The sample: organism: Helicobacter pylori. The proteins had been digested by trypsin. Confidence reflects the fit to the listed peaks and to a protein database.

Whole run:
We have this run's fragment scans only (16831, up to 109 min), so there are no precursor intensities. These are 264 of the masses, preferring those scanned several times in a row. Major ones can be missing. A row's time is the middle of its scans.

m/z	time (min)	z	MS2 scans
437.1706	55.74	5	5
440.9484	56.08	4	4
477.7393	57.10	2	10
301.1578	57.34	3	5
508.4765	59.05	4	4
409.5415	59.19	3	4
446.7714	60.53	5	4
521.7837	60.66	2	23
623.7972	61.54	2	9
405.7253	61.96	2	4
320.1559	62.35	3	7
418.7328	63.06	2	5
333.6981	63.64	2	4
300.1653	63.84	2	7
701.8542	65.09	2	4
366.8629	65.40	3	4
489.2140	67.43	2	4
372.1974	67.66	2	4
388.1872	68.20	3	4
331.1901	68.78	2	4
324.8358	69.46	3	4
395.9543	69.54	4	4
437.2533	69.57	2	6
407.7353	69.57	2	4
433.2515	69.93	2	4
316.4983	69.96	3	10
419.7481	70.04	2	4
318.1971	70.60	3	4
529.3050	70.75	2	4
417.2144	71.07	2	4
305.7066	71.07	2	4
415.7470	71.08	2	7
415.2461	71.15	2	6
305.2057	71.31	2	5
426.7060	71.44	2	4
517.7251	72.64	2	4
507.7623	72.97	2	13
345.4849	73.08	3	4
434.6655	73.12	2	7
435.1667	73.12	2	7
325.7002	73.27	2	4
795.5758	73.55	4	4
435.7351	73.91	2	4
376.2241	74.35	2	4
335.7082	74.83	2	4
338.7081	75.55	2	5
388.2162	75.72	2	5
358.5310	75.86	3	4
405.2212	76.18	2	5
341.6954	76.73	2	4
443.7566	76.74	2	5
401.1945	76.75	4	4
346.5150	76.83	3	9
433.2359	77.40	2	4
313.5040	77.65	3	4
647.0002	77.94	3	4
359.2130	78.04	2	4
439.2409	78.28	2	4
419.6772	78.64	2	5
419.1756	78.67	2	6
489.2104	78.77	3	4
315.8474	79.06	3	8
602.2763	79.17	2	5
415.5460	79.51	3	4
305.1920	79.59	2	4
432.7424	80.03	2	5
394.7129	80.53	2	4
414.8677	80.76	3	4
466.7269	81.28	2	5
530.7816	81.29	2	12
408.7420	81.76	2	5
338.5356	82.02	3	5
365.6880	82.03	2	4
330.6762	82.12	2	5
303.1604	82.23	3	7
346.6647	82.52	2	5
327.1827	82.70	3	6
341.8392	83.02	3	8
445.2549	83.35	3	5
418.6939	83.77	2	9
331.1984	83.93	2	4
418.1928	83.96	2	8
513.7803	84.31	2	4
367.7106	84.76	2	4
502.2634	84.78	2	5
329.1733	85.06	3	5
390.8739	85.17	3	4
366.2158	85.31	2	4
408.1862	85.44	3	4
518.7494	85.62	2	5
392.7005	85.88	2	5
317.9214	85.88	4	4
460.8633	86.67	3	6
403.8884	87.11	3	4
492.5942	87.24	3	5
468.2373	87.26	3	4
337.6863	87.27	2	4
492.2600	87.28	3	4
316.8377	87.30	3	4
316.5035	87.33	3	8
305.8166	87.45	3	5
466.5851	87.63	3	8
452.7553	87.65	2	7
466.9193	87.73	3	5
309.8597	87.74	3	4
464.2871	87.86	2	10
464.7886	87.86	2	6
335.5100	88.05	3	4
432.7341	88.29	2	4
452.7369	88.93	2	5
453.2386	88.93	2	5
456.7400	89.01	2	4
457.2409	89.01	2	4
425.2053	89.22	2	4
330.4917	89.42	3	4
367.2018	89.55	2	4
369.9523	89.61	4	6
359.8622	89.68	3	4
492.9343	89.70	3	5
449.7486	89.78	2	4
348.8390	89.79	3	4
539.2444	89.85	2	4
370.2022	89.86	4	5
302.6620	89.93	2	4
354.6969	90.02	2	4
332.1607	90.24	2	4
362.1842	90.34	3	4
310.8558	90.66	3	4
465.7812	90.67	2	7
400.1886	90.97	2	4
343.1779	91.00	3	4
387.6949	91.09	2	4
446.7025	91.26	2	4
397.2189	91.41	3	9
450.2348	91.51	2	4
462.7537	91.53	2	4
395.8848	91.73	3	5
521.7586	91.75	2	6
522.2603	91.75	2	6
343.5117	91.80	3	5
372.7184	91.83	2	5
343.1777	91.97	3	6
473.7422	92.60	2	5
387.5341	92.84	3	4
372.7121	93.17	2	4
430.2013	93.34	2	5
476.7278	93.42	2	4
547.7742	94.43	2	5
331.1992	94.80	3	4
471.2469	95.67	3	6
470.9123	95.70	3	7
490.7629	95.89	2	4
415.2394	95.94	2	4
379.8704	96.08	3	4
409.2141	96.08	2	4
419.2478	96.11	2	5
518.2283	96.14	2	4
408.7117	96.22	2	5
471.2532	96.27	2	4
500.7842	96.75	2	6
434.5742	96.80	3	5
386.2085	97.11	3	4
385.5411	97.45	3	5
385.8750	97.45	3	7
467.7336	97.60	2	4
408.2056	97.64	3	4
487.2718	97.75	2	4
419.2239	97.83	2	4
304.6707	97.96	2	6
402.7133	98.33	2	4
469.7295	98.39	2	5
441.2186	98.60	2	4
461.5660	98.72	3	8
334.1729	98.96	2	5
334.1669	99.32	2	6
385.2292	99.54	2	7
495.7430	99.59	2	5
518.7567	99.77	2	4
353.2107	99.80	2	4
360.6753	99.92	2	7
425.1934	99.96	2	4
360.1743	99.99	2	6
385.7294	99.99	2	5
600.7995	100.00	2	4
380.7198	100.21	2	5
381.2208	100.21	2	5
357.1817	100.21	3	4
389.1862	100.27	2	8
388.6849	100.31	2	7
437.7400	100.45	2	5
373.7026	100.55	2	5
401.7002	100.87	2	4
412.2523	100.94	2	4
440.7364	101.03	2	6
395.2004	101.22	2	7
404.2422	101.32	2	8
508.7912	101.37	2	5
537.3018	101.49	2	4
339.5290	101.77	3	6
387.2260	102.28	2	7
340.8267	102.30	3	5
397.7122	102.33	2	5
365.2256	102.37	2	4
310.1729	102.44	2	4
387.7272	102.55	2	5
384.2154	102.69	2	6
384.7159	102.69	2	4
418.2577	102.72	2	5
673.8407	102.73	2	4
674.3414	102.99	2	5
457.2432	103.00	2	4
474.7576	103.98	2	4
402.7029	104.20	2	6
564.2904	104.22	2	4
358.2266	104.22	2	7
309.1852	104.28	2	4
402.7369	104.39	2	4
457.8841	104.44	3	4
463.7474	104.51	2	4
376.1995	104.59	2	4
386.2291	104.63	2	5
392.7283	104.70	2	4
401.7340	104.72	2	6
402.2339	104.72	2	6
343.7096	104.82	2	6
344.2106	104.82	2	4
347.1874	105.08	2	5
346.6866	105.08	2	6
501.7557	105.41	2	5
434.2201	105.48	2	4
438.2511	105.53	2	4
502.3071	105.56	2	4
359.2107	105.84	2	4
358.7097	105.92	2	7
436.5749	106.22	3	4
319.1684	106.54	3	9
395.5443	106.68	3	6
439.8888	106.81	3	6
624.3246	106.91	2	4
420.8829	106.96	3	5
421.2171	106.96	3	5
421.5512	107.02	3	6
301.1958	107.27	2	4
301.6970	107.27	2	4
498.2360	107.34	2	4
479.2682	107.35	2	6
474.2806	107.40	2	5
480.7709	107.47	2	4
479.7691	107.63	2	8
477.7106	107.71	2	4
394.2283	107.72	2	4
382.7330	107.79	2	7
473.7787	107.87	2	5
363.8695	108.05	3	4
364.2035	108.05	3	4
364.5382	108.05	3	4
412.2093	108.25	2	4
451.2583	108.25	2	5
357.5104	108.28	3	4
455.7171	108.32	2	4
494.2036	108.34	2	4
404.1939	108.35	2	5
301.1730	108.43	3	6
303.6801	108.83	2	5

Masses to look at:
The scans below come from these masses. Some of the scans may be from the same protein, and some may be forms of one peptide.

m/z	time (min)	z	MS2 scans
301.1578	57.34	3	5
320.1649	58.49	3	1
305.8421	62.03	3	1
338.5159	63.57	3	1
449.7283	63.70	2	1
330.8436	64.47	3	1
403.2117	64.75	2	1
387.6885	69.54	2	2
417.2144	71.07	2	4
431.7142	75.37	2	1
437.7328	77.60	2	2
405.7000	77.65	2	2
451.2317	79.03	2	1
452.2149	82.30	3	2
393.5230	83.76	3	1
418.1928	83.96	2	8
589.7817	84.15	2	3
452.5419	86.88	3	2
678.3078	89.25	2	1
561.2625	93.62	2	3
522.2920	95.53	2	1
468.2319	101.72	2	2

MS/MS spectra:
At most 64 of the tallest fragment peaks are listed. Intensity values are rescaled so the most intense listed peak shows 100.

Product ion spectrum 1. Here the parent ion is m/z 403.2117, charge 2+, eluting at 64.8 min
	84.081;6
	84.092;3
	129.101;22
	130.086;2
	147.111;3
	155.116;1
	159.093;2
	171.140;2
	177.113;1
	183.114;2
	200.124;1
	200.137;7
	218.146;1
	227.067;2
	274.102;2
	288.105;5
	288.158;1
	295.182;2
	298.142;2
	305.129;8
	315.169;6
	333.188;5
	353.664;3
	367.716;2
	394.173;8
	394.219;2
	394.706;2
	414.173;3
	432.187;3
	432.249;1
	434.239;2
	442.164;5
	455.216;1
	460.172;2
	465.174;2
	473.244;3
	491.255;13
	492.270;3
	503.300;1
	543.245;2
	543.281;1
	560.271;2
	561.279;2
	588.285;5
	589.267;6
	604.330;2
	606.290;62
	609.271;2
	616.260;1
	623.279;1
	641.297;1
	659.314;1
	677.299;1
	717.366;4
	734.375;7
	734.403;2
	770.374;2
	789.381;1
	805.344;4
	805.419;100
Fragment matches: 147.111 -> y1 +K; 333.188 -> y2 +W; 434.239 -> y3 +T; 491.255 -> y4 +G; 606.290 -> y5 +D; 734.375 -> y6 +K; 200.137 -> b2 +AK; 315.169 -> b3 +D; 473.244 -> b5 +GT; 659.314 -> b6 +W; 129.101 -> y1-H2O; 130.086 -> y1-NH3; 588.285 -> y5-H2O; 589.267 -> y5-NH3; 717.366 -> y6-NH3; 183.114 -> b2-NH3; 298.142 -> b3-NH3; 455.216 -> b5-H2O; 641.297 -> b6-H2O; 394.706 -> p-NH3 2+; 805.419 -> p; 274.102 -> internal-DGT; 84.081 -> imm(K-NH3); 159.093 -> imm(W)
Candidate: AKDGTWK
Probability: 99%

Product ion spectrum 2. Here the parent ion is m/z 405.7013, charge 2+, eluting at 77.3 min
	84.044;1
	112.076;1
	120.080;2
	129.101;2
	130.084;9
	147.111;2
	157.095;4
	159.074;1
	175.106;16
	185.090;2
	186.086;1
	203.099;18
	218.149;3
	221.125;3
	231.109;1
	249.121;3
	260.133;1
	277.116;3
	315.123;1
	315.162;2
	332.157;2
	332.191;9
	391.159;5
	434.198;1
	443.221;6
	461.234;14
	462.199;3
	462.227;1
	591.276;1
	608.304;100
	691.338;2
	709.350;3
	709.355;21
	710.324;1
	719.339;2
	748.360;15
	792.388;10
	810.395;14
Fragment matches: 147.111 -> y1 +K; 218.149 -> y2 +A; 332.191 -> y3 +N; 461.234 -> y4 +E; 608.304 -> y5 +F; 709.350 -> y6 +T; 203.099 -> b2 +TT; 129.101 -> y1-H2O; 130.084 -> y1-NH3; 315.162 -> y3-NH3; 443.221 -> y4-H2O; 591.276 -> y5-NH3; 691.338 -> y6-H2O; 185.090 -> b2-H2O; 332.157 -> b3-H2O; 175.106 -> a2; 810.395 -> p; 186.086 -> internal-NA; 249.121 -> internal-TF; 277.116 -> internal-FE; 391.159 -> internal-FEN; 462.199 -> internal-FENA; 84.044 -> imm(E-H2O); 120.080 -> imm(F)
Candidate: TTFENAK
Probability: 99%

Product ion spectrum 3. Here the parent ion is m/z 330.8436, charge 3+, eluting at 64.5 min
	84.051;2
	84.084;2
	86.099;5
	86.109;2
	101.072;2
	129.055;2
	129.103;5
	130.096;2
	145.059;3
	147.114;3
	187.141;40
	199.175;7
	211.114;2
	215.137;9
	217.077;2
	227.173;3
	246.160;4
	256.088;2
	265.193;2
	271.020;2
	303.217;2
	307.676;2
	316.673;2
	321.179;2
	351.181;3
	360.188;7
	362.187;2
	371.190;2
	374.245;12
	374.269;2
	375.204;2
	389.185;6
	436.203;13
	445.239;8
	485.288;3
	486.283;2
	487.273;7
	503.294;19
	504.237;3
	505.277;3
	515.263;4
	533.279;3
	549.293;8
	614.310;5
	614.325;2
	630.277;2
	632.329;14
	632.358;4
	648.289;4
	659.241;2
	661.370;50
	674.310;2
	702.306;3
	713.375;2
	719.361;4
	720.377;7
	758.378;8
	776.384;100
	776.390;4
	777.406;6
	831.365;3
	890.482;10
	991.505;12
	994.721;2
Fragment matches: 147.114 -> y1 +K; 303.217 -> y2 +R; 374.245 -> y3 +A; 503.294 -> y4 +E; 632.329 -> y5 +E; 316.673 -> y5 2+; 719.361 -> y6 +S; 360.188 -> y6 2+; 776.390 -> y7 +G; 445.239 -> y8 2+ +L; 215.137 -> b2 +TL; 129.103 -> y1-H2O; 485.288 -> y4-H2O; 614.325 -> y5-H2O; 351.181 -> y6-H2O 2+; 758.378 -> y7-H2O; 187.141 -> a2; 86.099 -> imm(L/I)
Candidate: TLGSEEARK
Probability: 99%

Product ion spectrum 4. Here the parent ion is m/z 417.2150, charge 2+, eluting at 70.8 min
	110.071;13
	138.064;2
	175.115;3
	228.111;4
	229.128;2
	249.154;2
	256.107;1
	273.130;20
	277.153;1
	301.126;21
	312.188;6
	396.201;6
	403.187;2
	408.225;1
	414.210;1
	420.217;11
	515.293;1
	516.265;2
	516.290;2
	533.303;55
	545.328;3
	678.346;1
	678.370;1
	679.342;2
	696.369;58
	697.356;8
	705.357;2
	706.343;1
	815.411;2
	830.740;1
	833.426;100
Fragment matches: 175.115 -> y1 +R; 420.217 -> y4 +SSA; 533.303 -> y5 +L; 696.369 -> y6 +Y; 301.126 -> b2 +HY; 414.210 -> b3 +L; 229.128 -> y2-NH3; 403.187 -> y4-NH3; 515.293 -> y5-H2O; 516.265 -> y5-NH3; 678.346 -> y6-H2O; 679.342 -> y6-NH3; 396.201 -> b3-H2O; 273.130 -> a2; 833.426 -> p; 277.153 -> internal-YL; 110.071 -> imm(H)
Candidate: HYLSSAR
Probability: 98%

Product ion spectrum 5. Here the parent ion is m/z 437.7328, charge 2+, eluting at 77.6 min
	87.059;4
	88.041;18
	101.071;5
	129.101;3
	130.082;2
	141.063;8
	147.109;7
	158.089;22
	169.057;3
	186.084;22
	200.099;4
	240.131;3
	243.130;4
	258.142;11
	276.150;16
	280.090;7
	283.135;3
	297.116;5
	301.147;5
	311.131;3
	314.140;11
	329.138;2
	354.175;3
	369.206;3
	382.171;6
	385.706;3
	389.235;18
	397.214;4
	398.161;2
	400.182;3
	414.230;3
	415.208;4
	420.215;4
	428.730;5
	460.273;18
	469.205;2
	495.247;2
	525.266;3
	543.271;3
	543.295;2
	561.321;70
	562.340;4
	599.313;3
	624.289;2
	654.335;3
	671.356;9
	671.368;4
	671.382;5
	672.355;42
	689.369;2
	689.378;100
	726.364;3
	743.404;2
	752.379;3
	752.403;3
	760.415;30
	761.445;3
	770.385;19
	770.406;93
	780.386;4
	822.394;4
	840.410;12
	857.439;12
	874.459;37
Fragment matches: 276.150 -> y2 +EK; 389.235 -> y3 +L; 460.273 -> y4 +A; 561.321 -> y5 +T; 689.378 -> y6 +Q; 760.415 -> y7 +A; 186.084 -> b2 +NA; 314.140 -> b3 +Q; 599.313 -> b6 +TAL; 129.101 -> y1-H2O; 258.142 -> y2-H2O; 671.368 -> y6-H2O; 672.355 -> y6-NH3; 743.404 -> y7-NH3; 169.057 -> b2-NH3; 297.116 -> b3-NH3; 398.161 -> b4-NH3; 469.205 -> b5-NH3; 158.089 -> a2; 428.730 -> p-H2O 2+; 874.459 -> p; 243.130 -> internal-LE; 301.147 -> internal-AQT; 414.230 -> internal-QTAL; 101.071 -> imm(Q)
Candidate: NAQTALEK
Probability: 99%

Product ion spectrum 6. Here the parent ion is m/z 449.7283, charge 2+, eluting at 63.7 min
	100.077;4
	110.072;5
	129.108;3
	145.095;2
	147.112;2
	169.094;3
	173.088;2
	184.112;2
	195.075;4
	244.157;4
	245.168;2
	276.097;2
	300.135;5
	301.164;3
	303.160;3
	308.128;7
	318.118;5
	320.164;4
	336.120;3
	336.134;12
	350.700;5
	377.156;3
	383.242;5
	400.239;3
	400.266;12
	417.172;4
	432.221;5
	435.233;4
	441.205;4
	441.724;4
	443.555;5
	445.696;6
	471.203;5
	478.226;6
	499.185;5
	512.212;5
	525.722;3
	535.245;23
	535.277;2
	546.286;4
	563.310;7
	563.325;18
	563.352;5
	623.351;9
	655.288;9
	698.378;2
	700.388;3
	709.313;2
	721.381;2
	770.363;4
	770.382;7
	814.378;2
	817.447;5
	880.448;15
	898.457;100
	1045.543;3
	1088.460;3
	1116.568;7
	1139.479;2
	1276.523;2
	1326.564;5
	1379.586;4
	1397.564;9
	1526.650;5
Fragment matches: 147.112 -> y1 +K; 400.266 -> y3 +RP; 563.325 -> y4 +Y; 700.388 -> y5 +H; 350.700 -> y5 2+; 336.134 -> b3 +(pyro)-QSH; 499.185 -> b4 +Y; 655.288 -> b5 +R; 383.242 -> y3-NH3; 770.382 -> y6-NH3; 318.118 -> b3-H2O; 110.072 -> imm(H)
Candidate: (pyro)-QSHYRPK
Probability: 99%

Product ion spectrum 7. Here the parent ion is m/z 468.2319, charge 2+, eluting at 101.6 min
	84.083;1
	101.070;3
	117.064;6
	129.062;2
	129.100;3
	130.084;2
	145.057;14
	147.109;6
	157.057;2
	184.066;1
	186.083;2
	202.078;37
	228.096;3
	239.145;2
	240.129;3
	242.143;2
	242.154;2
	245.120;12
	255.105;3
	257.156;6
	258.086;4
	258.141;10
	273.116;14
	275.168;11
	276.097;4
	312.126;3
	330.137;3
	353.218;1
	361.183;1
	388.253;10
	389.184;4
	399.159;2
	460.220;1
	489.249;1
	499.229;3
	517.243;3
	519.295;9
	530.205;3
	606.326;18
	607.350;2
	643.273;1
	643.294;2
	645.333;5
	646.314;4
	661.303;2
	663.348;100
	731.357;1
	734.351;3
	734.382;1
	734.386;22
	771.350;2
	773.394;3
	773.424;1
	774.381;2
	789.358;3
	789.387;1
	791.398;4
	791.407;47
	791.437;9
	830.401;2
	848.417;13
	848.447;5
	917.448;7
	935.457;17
Fragment matches: 275.168 -> y2 +QK; 388.253 -> y3 +L; 519.295 -> y4 +M; 606.326 -> y5 +S; 663.348 -> y6 +G; 734.386 -> y7 +A; 791.407 -> y8 +G; 848.417 -> y9 +G; 273.116 -> b4; 330.137 -> b5 +G; 661.303 -> b8 +SML; 789.358 -> b9 +Q; 130.084 -> y1-NH3; 258.141 -> y2-NH3; 645.333 -> y6-H2O; 646.314 -> y6-NH3; 773.394 -> y8-H2O; 774.381 -> y8-NH3; 255.105 -> b4-H2O; 312.126 -> b5-H2O; 399.159 -> b6-H2O; 530.205 -> b7-H2O; 643.294 -> b8-H2O; 771.350 -> b9-H2O; 117.064 -> a2; 935.457 -> p; 389.184 -> internal-GSML; 460.220 -> internal-SMLQ; 101.070 -> imm(Q)
Candidate: SGGAGSMLQK
Probability: 99%

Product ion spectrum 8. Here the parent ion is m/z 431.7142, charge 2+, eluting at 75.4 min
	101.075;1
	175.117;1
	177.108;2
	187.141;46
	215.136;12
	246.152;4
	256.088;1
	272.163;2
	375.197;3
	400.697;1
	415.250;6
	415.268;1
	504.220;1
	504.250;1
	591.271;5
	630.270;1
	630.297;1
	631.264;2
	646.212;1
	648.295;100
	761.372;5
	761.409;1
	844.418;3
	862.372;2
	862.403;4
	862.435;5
Compared with scan 3, this peptide measures about 128.10 Da lighter. Shared peaks include scan 3's b2. Shifted by that mass: scan 3's y2 to 175.117 (y1 here), y3 to 246.152 (y2 here), y4 to 375.197 (y3 here), y6 to 591.271 (y5 here), y7 to 648.295 (y6 here).
Fragment matches: 175.117 -> y1 +R; 246.152 -> y2 +A; 375.197 -> y3 +E; 504.250 -> y4 +E; 591.271 -> y5 +S; 648.295 -> y6 +G; 761.372 -> y7 +L; 215.136 -> b2 +TL; 272.163 -> b3 +G; 631.264 -> y6-NH3; 187.141 -> a2
Candidate: TLGSEEAR
Probability: 99%

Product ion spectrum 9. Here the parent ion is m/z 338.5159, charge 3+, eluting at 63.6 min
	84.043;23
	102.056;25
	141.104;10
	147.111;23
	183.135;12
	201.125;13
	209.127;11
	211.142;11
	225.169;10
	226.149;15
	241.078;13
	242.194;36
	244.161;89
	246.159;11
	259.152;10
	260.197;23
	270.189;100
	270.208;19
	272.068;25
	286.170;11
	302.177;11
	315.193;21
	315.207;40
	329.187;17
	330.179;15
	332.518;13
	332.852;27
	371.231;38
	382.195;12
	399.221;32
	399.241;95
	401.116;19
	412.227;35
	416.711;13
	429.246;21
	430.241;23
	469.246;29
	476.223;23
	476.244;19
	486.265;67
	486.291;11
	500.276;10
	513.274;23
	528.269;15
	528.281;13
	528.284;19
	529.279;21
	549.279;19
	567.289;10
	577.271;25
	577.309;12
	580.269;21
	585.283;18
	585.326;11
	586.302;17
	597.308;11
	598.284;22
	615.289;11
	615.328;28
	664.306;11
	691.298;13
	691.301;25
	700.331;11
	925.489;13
Fragment matches: 147.111 -> y1 +K; 244.161 -> y2 +P; 315.207 -> y3 +A; 429.246 -> y4 +N; 486.265 -> y5 +G; 270.189 -> b2 +RI; 399.241 -> b3 +E; 528.281 -> b4 +E; 412.227 -> y4-NH3; 469.246 -> y5-NH3; 597.308 -> y6-H2O; 598.284 -> y6-NH3; 567.289 -> b5-H2O; 242.194 -> a2; 332.518 -> p-H2O 3+; 84.043 -> imm(E-H2O); 102.056 -> imm(E)
Candidate: RIEEGNAPK
Probability: 99%

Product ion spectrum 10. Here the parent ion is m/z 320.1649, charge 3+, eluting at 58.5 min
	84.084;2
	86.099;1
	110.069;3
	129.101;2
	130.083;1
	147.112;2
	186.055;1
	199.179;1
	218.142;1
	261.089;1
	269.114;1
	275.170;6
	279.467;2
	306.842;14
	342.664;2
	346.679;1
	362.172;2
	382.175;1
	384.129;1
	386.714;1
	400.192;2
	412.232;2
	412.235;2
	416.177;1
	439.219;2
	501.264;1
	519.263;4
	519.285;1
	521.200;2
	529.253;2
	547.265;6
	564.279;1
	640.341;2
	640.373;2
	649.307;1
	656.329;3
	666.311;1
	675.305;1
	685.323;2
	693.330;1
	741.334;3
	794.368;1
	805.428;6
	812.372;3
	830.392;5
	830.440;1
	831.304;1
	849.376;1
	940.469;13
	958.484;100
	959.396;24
Fragment matches: 147.112 -> y1 +K; 275.170 -> y3 +GA; 412.232 -> y4 +H; 386.714 -> y7 2+ +RGF; 400.192 -> b3 +(cam)-ERG; 547.265 -> b4 +F; 342.664 -> b5 2+ +H; 741.334 -> b6 +G; 812.372 -> b7 +A; 129.101 -> y1-H2O; 529.253 -> b4-H2O; 666.311 -> b5-H2O; 362.172 -> b6-H2O 2+; 794.368 -> b7-H2O; 519.263 -> a4; 958.484 -> p; 110.069 -> imm(H)
Candidate: (cam)-ERGFHGAK
Probability: 35%
Also possible: E(cam)RGFHGAK 5%
Positional isomers that this scan does not fully resolve.

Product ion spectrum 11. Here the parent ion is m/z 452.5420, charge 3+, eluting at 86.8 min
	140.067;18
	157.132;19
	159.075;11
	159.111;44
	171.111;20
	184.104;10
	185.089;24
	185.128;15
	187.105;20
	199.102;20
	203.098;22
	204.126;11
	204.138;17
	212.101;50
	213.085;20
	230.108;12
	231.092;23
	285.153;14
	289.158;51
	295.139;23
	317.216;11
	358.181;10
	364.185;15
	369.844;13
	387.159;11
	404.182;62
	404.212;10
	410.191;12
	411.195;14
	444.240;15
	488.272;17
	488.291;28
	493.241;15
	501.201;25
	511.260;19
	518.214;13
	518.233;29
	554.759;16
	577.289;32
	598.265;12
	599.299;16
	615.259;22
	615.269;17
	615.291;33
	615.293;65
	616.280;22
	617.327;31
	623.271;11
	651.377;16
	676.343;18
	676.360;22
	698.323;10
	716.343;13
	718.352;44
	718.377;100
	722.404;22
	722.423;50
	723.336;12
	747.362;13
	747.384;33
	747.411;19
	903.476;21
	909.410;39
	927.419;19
Fragment matches: 289.158 -> y3 +GGR; 404.182 -> y4 +D; 518.233 -> y5 +N; 615.291 -> y6 +P; 716.343 -> y7 +T; 927.419 -> y9 +PN; 387.159 -> y4-NH3; 501.201 -> y5-NH3; 598.265 -> y6-NH3; 698.323 -> y7-H2O; 909.410 -> y9-H2O; 554.759 -> y11-NH3 2+; 213.085 -> b2-H2O; 411.195 -> b4-H2O; 623.271 -> b6-NH3; 723.336 -> b7-H2O
Candidate: ETPTPNTPNDGGR
Probability: 99%

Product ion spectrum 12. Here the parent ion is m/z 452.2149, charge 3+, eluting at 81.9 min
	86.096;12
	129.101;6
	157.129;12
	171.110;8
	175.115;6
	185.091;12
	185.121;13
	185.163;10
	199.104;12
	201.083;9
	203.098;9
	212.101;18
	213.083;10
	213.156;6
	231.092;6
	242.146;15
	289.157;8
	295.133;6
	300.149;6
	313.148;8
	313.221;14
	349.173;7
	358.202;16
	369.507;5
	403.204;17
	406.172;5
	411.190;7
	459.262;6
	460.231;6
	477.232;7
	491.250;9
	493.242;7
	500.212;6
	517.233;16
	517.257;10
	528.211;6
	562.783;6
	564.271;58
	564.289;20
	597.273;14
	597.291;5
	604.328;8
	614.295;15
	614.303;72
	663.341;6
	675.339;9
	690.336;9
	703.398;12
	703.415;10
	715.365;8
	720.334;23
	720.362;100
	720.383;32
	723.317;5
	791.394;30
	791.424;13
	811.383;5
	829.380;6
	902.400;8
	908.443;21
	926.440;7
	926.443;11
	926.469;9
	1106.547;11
Fragment matches: 289.157 -> y3 +GGR; 403.204 -> y4 +N; 517.257 -> y5 +N; 614.303 -> y6 +P; 829.380 -> y8 +NT; 926.443 -> y9 +P; 562.783 -> y11 2+ +PT; 500.212 -> y5-NH3; 597.273 -> y6-NH3; 349.173 -> y7-H2O 2+; 811.383 -> y8-H2O; 908.443 -> y9-H2O; 1106.547 -> y11-H2O; 213.083 -> b2-H2O; 411.190 -> b4-H2O; 723.317 -> b7-H2O; 313.148 -> internal-TPN
Candidate: ETPTPNTPNNGGR
Probability: 99%

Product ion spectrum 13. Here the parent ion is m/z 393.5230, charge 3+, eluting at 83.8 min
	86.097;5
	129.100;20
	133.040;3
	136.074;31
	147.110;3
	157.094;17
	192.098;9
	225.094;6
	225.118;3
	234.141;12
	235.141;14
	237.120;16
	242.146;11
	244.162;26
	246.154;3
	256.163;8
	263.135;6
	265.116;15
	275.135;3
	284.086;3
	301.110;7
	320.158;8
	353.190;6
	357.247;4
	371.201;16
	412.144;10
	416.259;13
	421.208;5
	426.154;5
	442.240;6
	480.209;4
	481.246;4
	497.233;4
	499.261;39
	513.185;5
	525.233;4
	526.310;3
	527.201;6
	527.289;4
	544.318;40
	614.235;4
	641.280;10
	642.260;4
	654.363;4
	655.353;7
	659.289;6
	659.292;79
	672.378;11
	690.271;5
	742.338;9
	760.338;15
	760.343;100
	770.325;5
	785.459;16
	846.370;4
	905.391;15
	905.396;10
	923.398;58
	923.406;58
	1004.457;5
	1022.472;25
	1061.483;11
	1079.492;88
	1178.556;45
Fragment matches: 147.110 -> y1 +K; 234.141 -> y2 +S; 371.201 -> y3 +H; 442.240 -> y4 +A; 499.261 -> y5 +G; 659.292 -> y6 +C(cam); 760.343 -> y7 +T; 923.406 -> y8 +Y; 1022.472 -> y9 +V; 1079.492 -> y10 +G; 256.163 -> b3 +VGV; 353.190 -> y3-H2O; 481.246 -> y5-H2O; 641.280 -> y6-H2O; 642.260 -> y6-NH3; 742.338 -> y7-H2O; 905.391 -> y8-H2O; 1004.457 -> y9-H2O; 1061.483 -> y10-H2O; 129.100 -> a2; 1178.556 -> p; 265.116 -> internal-YT; 320.158 -> internal-GVY; 421.208 -> internal-GVYT; 426.154 -> internal-C(cam)GAH; 136.074 -> imm(Y)
Candidate: VGVYTC(cam)GAHSK
Probability: 99%

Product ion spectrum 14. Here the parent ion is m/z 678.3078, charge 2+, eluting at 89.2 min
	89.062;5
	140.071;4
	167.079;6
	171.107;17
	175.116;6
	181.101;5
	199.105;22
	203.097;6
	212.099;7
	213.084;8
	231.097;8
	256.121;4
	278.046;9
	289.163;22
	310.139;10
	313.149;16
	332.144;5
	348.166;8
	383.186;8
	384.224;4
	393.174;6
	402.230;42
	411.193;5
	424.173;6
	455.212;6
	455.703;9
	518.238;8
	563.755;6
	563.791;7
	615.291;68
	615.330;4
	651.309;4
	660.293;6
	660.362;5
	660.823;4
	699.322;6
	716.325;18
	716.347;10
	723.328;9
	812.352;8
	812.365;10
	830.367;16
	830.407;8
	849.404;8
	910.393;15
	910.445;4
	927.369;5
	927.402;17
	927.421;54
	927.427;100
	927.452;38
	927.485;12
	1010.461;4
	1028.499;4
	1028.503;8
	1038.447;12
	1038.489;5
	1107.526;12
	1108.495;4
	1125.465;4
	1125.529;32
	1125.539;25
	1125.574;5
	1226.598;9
Same neutral mass as scan 11, at another charge, but 2 min later. Recurring here: that scan's y3, y5, y6 and y9.
Fragment matches: 175.116 -> y1 +R; 289.163 -> y3 +GG; 518.238 -> y5 +ND; 615.291 -> y6 +P; 716.325 -> y7 +T; 830.367 -> y8 +N; 927.427 -> y9 +P; 1125.529 -> y11 +PT; 1226.598 -> y12 +T; 231.097 -> b2 +ET; 812.365 -> y8-H2O; 910.393 -> y9-NH3; 455.212 -> y9-H2O 2+; 455.703 -> y9-NH3 2+; 1010.461 -> y10-H2O; 1107.526 -> y11-H2O; 1108.495 -> y11-NH3; 213.084 -> b2-H2O; 310.139 -> b3-H2O; 411.193 -> b4-H2O; 723.328 -> b7-H2O; 313.149 -> internal-TPN
Candidate: ETPTPNTPNDGGR
Probability: 99%

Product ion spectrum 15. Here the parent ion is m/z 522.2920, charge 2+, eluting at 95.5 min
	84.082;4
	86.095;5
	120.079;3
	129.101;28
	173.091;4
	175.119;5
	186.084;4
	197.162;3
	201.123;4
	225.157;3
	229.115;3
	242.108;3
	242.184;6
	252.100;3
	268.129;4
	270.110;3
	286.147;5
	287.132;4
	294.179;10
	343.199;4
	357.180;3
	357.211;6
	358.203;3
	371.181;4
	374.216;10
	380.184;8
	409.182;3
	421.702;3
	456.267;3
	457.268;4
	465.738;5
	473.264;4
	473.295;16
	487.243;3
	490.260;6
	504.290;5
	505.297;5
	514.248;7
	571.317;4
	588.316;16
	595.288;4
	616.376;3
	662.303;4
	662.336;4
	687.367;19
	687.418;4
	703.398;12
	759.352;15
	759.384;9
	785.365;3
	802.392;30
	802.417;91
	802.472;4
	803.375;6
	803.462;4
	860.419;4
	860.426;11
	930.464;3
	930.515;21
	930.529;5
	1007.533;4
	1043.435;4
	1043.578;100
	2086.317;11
Fragment matches: 175.119 -> y1 +R; 374.216 -> y3 +AQ; 588.316 -> y5 +DV; 687.367 -> y6 +V; 802.417 -> y7 +D; 930.515 -> y8 +K; 242.184 -> b2 +IK; 357.211 -> b3 +D; 571.317 -> b5 +VD; 286.147 -> y2-NH3; 785.365 -> y7-NH3; 225.157 -> b2-NH3; 343.199 -> internal-KDV; 84.082 -> imm(K-NH3); 86.095 -> imm(L/I)
Candidate: IKDVDVAQR
Probability: 99%

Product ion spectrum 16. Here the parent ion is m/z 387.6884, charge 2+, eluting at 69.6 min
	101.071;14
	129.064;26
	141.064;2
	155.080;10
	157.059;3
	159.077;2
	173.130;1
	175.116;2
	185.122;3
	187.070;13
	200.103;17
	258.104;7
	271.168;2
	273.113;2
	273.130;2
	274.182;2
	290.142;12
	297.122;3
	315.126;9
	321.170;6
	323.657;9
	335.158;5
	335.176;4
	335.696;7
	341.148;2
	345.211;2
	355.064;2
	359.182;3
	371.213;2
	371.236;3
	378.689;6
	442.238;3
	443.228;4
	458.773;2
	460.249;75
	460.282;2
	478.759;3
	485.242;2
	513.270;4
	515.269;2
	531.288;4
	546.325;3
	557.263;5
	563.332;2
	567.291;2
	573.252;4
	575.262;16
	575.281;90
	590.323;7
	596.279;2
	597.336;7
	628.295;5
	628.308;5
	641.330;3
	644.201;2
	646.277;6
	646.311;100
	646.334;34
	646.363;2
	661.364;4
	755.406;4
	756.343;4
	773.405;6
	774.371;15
Fragment matches: 290.142 -> y2 +RD; 460.249 -> y4 +AV; 575.281 -> y5 +D; 646.311 -> y6 +A; 323.657 -> y6 2+; 359.182 -> y7 2+ +A; 129.064 -> b2 +GA; 200.103 -> b3 +A; 315.126 -> b4 +D; 485.242 -> b6 +AV; 641.330 -> b7 +R; 321.170 -> b7 2+; 273.113 -> y2-NH3; 442.238 -> y4-H2O; 443.228 -> y4-NH3; 557.263 -> y5-H2O; 628.308 -> y6-H2O; 297.122 -> b4-H2O; 101.071 -> a2; 378.689 -> p-H2O 2+; 774.371 -> p; 159.077 -> internal-AD-CO; 187.070 -> internal-AD
Candidate: GAADAVRD
Probability: 99%

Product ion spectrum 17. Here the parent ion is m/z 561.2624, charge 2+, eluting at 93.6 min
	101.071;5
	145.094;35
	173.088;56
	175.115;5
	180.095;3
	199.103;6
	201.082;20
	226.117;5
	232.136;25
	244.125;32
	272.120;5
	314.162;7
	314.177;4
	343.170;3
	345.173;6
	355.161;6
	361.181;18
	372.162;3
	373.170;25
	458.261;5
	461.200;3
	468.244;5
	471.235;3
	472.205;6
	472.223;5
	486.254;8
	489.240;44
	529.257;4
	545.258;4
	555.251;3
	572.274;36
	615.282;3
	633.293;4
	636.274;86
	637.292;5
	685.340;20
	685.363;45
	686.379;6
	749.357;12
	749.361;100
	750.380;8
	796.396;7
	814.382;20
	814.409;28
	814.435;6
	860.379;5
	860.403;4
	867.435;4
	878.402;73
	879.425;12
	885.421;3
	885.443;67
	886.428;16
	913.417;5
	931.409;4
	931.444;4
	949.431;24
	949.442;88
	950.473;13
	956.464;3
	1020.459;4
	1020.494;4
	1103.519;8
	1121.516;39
Fragment matches: 232.136 -> y2 +GR; 361.181 -> y3 +E; 489.240 -> y4 +Q; 636.274 -> y5 +M(ox); 749.361 -> y6 +L; 878.402 -> y7 +E; 949.442 -> y8 +A; 244.125 -> b3 +TAA; 373.170 -> b4 +E; 486.254 -> b5 +L; 633.293 -> b6 +M(ox); 343.170 -> y3-H2O; 471.235 -> y4-H2O; 572.274 -> y5-CH4SO; 685.363 -> y6-CH4SO; 860.403 -> y7-H2O; 885.443 -> y8-CH4SO; 226.117 -> b3-H2O; 355.161 -> b4-H2O; 468.244 -> b5-H2O; 615.282 -> b6-H2O; 345.173 -> a4; 458.261 -> a5; 1121.516 -> p; 101.071 -> imm(Q)
Candidate: TAAELM(ox)QEGR
Probability: 99%

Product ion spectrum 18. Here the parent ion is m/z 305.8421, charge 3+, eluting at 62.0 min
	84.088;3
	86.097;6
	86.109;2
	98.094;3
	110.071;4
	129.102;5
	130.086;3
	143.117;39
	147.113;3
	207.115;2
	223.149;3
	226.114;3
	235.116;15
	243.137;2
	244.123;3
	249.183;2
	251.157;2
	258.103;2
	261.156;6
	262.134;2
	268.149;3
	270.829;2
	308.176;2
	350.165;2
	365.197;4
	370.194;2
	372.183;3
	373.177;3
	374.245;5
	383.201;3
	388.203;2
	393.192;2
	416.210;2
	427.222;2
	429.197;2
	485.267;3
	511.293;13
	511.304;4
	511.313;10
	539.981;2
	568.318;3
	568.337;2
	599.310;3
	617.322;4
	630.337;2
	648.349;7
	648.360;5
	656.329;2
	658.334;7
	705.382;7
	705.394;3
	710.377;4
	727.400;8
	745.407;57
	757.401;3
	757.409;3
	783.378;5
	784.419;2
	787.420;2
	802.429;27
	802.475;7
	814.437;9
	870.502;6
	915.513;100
Fragment matches: 147.113 -> y1 +K; 261.156 -> y2 +N; 374.245 -> y3 +I; 511.304 -> y4 +H; 648.360 -> y5 +H; 745.407 -> y6 +P; 129.102 -> y1-H2O; 130.086 -> y1-NH3; 143.117 -> a1; 915.513 -> p; 365.197 -> internal-HIN; 599.310 -> internal-PHHIN; 86.097 -> imm(L/I); 110.071 -> imm(H)
Candidate: (cam)-LPHHINK
Probability: 20%
Also possible: LPH(cam)HINK 10%; LPHH(cam)INK 5%
Positional isomers that this scan does not fully resolve.

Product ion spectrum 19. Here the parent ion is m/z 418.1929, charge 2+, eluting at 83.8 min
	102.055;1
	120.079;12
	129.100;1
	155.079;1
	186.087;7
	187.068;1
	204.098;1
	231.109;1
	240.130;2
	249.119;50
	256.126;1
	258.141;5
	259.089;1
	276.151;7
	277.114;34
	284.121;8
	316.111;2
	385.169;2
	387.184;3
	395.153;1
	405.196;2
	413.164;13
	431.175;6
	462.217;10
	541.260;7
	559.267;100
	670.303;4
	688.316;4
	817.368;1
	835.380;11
Fragment matches: 276.151 -> y2 +EK; 405.196 -> y3 +E; 462.217 -> y4 +G; 559.267 -> y5 +P; 688.316 -> y6 +E; 277.114 -> b2 +FE; 129.100 -> y1-H2O; 258.141 -> y2-H2O; 387.184 -> y3-H2O; 541.260 -> y5-H2O; 670.303 -> y6-H2O; 249.119 -> a2; 835.380 -> p; 155.079 -> internal-PG; 187.068 -> internal-GE; 259.089 -> internal-EE; 284.121 -> internal-EPG; 316.111 -> internal-GEE; 413.164 -> internal-EPGE; 102.055 -> imm(E); 120.079 -> imm(F)
Candidate: FEPGEEK
Probability: 99%

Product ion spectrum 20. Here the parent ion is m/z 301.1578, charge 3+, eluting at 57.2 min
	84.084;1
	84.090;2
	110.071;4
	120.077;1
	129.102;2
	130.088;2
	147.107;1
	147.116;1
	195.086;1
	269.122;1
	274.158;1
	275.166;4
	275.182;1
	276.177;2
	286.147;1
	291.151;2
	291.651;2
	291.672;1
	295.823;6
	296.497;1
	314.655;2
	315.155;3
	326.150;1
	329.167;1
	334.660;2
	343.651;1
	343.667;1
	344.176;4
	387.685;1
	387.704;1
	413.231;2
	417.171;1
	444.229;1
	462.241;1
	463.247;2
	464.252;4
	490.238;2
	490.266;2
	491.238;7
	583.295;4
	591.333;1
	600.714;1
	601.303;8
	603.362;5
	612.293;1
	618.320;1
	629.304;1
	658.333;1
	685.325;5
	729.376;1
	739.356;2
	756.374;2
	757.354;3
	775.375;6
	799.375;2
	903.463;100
Fragment matches: 147.116 -> y1 +K; 275.166 -> y3 +GA; 286.147 -> b2 +ER; 490.238 -> b4 +GF; 129.102 -> y1-H2O; 130.088 -> y1-NH3; 269.122 -> b2-NH3; 326.150 -> b3-NH3; 110.071 -> imm(H)
Candidate: ERGFHGAK
Probability: 85%

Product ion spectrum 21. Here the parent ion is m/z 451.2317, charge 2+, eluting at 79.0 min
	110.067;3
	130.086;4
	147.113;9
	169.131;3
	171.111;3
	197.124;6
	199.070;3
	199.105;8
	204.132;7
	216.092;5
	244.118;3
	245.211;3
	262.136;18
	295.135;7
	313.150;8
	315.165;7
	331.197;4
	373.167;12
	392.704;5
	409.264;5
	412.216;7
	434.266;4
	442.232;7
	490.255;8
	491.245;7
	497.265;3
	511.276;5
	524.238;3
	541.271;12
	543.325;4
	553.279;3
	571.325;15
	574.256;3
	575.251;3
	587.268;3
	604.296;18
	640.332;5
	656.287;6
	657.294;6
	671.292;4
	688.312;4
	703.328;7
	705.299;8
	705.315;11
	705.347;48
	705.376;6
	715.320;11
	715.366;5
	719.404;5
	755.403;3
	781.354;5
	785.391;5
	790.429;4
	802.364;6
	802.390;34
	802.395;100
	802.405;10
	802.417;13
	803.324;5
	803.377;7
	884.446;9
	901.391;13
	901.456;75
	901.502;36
Fragment matches: 147.113 -> y1 +K; 262.136 -> y2 +D; 490.255 -> y4 +VE; 604.296 -> y5 +N; 705.347 -> y6 +T; 802.395 -> y7 +P; 412.216 -> b4; 640.332 -> b6 +VE; 130.086 -> y1-NH3; 373.167 -> y3-H2O; 587.268 -> y5-NH3; 688.312 -> y6-NH3; 169.131 -> a2; 442.232 -> p-H2O 2+; 313.150 -> internal-PTN; 315.165 -> internal-TNV; 656.287 -> internal-PTNVED
Candidate: VPTNVEDK
Probability: 99%

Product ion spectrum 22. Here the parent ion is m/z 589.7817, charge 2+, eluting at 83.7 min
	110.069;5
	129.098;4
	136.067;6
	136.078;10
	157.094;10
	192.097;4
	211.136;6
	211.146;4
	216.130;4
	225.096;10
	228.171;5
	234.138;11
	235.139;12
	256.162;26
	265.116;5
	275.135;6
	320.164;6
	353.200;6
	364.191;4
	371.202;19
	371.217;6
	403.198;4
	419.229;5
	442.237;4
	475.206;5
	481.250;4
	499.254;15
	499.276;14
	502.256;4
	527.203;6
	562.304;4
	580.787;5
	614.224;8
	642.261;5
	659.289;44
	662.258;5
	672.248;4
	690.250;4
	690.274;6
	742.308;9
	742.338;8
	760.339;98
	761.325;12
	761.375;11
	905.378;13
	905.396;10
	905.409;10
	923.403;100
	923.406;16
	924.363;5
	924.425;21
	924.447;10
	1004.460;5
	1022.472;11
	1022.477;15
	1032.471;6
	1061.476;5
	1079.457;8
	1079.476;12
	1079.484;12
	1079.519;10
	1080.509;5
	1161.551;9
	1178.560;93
The same neutral mass as scan 13, at another charge and at about the same time. The peaks in common include scan 13's y3, y4, y5, y6, y7, y8, y9 and y10.
Fragment matches: 371.202 -> y3 +HSK; 442.237 -> y4 +A; 499.254 -> y5 +G; 659.289 -> y6 +C(cam); 760.339 -> y7 +T; 923.403 -> y8 +Y; 1022.472 -> y9 +V; 1079.484 -> y10 +G; 157.094 -> b2 +VG; 256.162 -> b3 +V; 419.229 -> b4 +Y; 1032.471 -> b10; 216.130 -> y2-H2O; 481.250 -> y5-H2O; 642.261 -> y6-NH3; 742.338 -> y7-H2O; 905.396 -> y8-H2O; 1004.460 -> y9-H2O; 1061.476 -> y10-H2O; 502.256 -> b5-H2O; 228.171 -> a3; 580.787 -> p-H2O 2+; 1178.560 -> p; 225.096 -> internal-HS; 265.116 -> internal-YT; 110.069 -> imm(H); 136.078 -> imm(Y)
Candidate: VGVYTC(cam)GAHSK
Probability: 99%

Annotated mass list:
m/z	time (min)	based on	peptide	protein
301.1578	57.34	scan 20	ERGFHGAK	ureA
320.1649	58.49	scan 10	(cam)-ERGFHGAK (only a guess)	ureA, if the peptide is right
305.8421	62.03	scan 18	(cam)-LPHHINK (only a guess)	rpmF, if the peptide is right
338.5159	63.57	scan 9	RIEEGNAPK	2-nitropropane dioxygenase (A0A1A9HAH7)
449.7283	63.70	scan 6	(pyro)-QSHYRPK	Peptidylprolyl isomerase (A0A7K1P075)
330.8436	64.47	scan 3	TLGSEEARK	fliG
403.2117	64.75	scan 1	AKDGTWK	rpmF
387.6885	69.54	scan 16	GAADAVRD	katA
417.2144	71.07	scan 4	HYLSSAR	rplD
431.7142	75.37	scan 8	TLGSEEAR	fliG
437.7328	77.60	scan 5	NAQTALEK	SabA family sialic acid-binding adhesin (A0AAW9KWM8)
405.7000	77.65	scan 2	TTFENAK	pepA
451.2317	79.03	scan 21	VPTNVEDK	Purine-nucleoside phosphorylase (A0ABD7CBY2)
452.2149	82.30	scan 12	ETPTPNTPNNGGR	Band 7 domain-containing protein (A0A024C3S1)
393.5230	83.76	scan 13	VGVYTC(cam)GAHSK	pepA
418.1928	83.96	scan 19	FEPGEEK	ureA
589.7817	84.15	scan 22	VGVYTC(cam)GAHSK	pepA
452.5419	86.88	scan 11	ETPTPNTPNDGGR	Band 7 domain-containing protein (A0A024C3S1) (or a close relative)
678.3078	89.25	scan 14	ETPTPNTPNDGGR	Band 7 domain-containing protein (A0A024C3S1) (or a close relative)
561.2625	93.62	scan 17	TAAELM(ox)QEGR	ureA
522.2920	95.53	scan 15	IKDVDVAQR	fliG
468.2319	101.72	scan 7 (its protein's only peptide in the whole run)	SGGAGSMLQK	hopG (rests on one peptide)

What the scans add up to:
- Scans 2, 13 and 22: 2 peptides of Cytosol aminopeptidase (pepA, O25294). These scans cover residues 9-15 and 91-101 of its 496 residues.
- Scans 3, 8 and 15: 3 peptides of Flagellar motor switch protein FliG (fliG, A0A7K1NYP5). These scans cover residues 96-104 and 310-318 of its 343 residues.
- Scans 11, 12 and 14: 2 peptides of Band 7 domain-containing protein (BIZ48_00650, A0A024C3S1). These scans cover residues 17-29 of its 362 residues. 1 of the peptides could also come from a close relative.
- Scans 17, 19 and 20: 3 peptides of Urease subunit alpha (ureA, Q9ZMZ4). These scans cover residues 53-62, 176-182 and 220-227 of its 238 residues. Scan 10 may belong here too.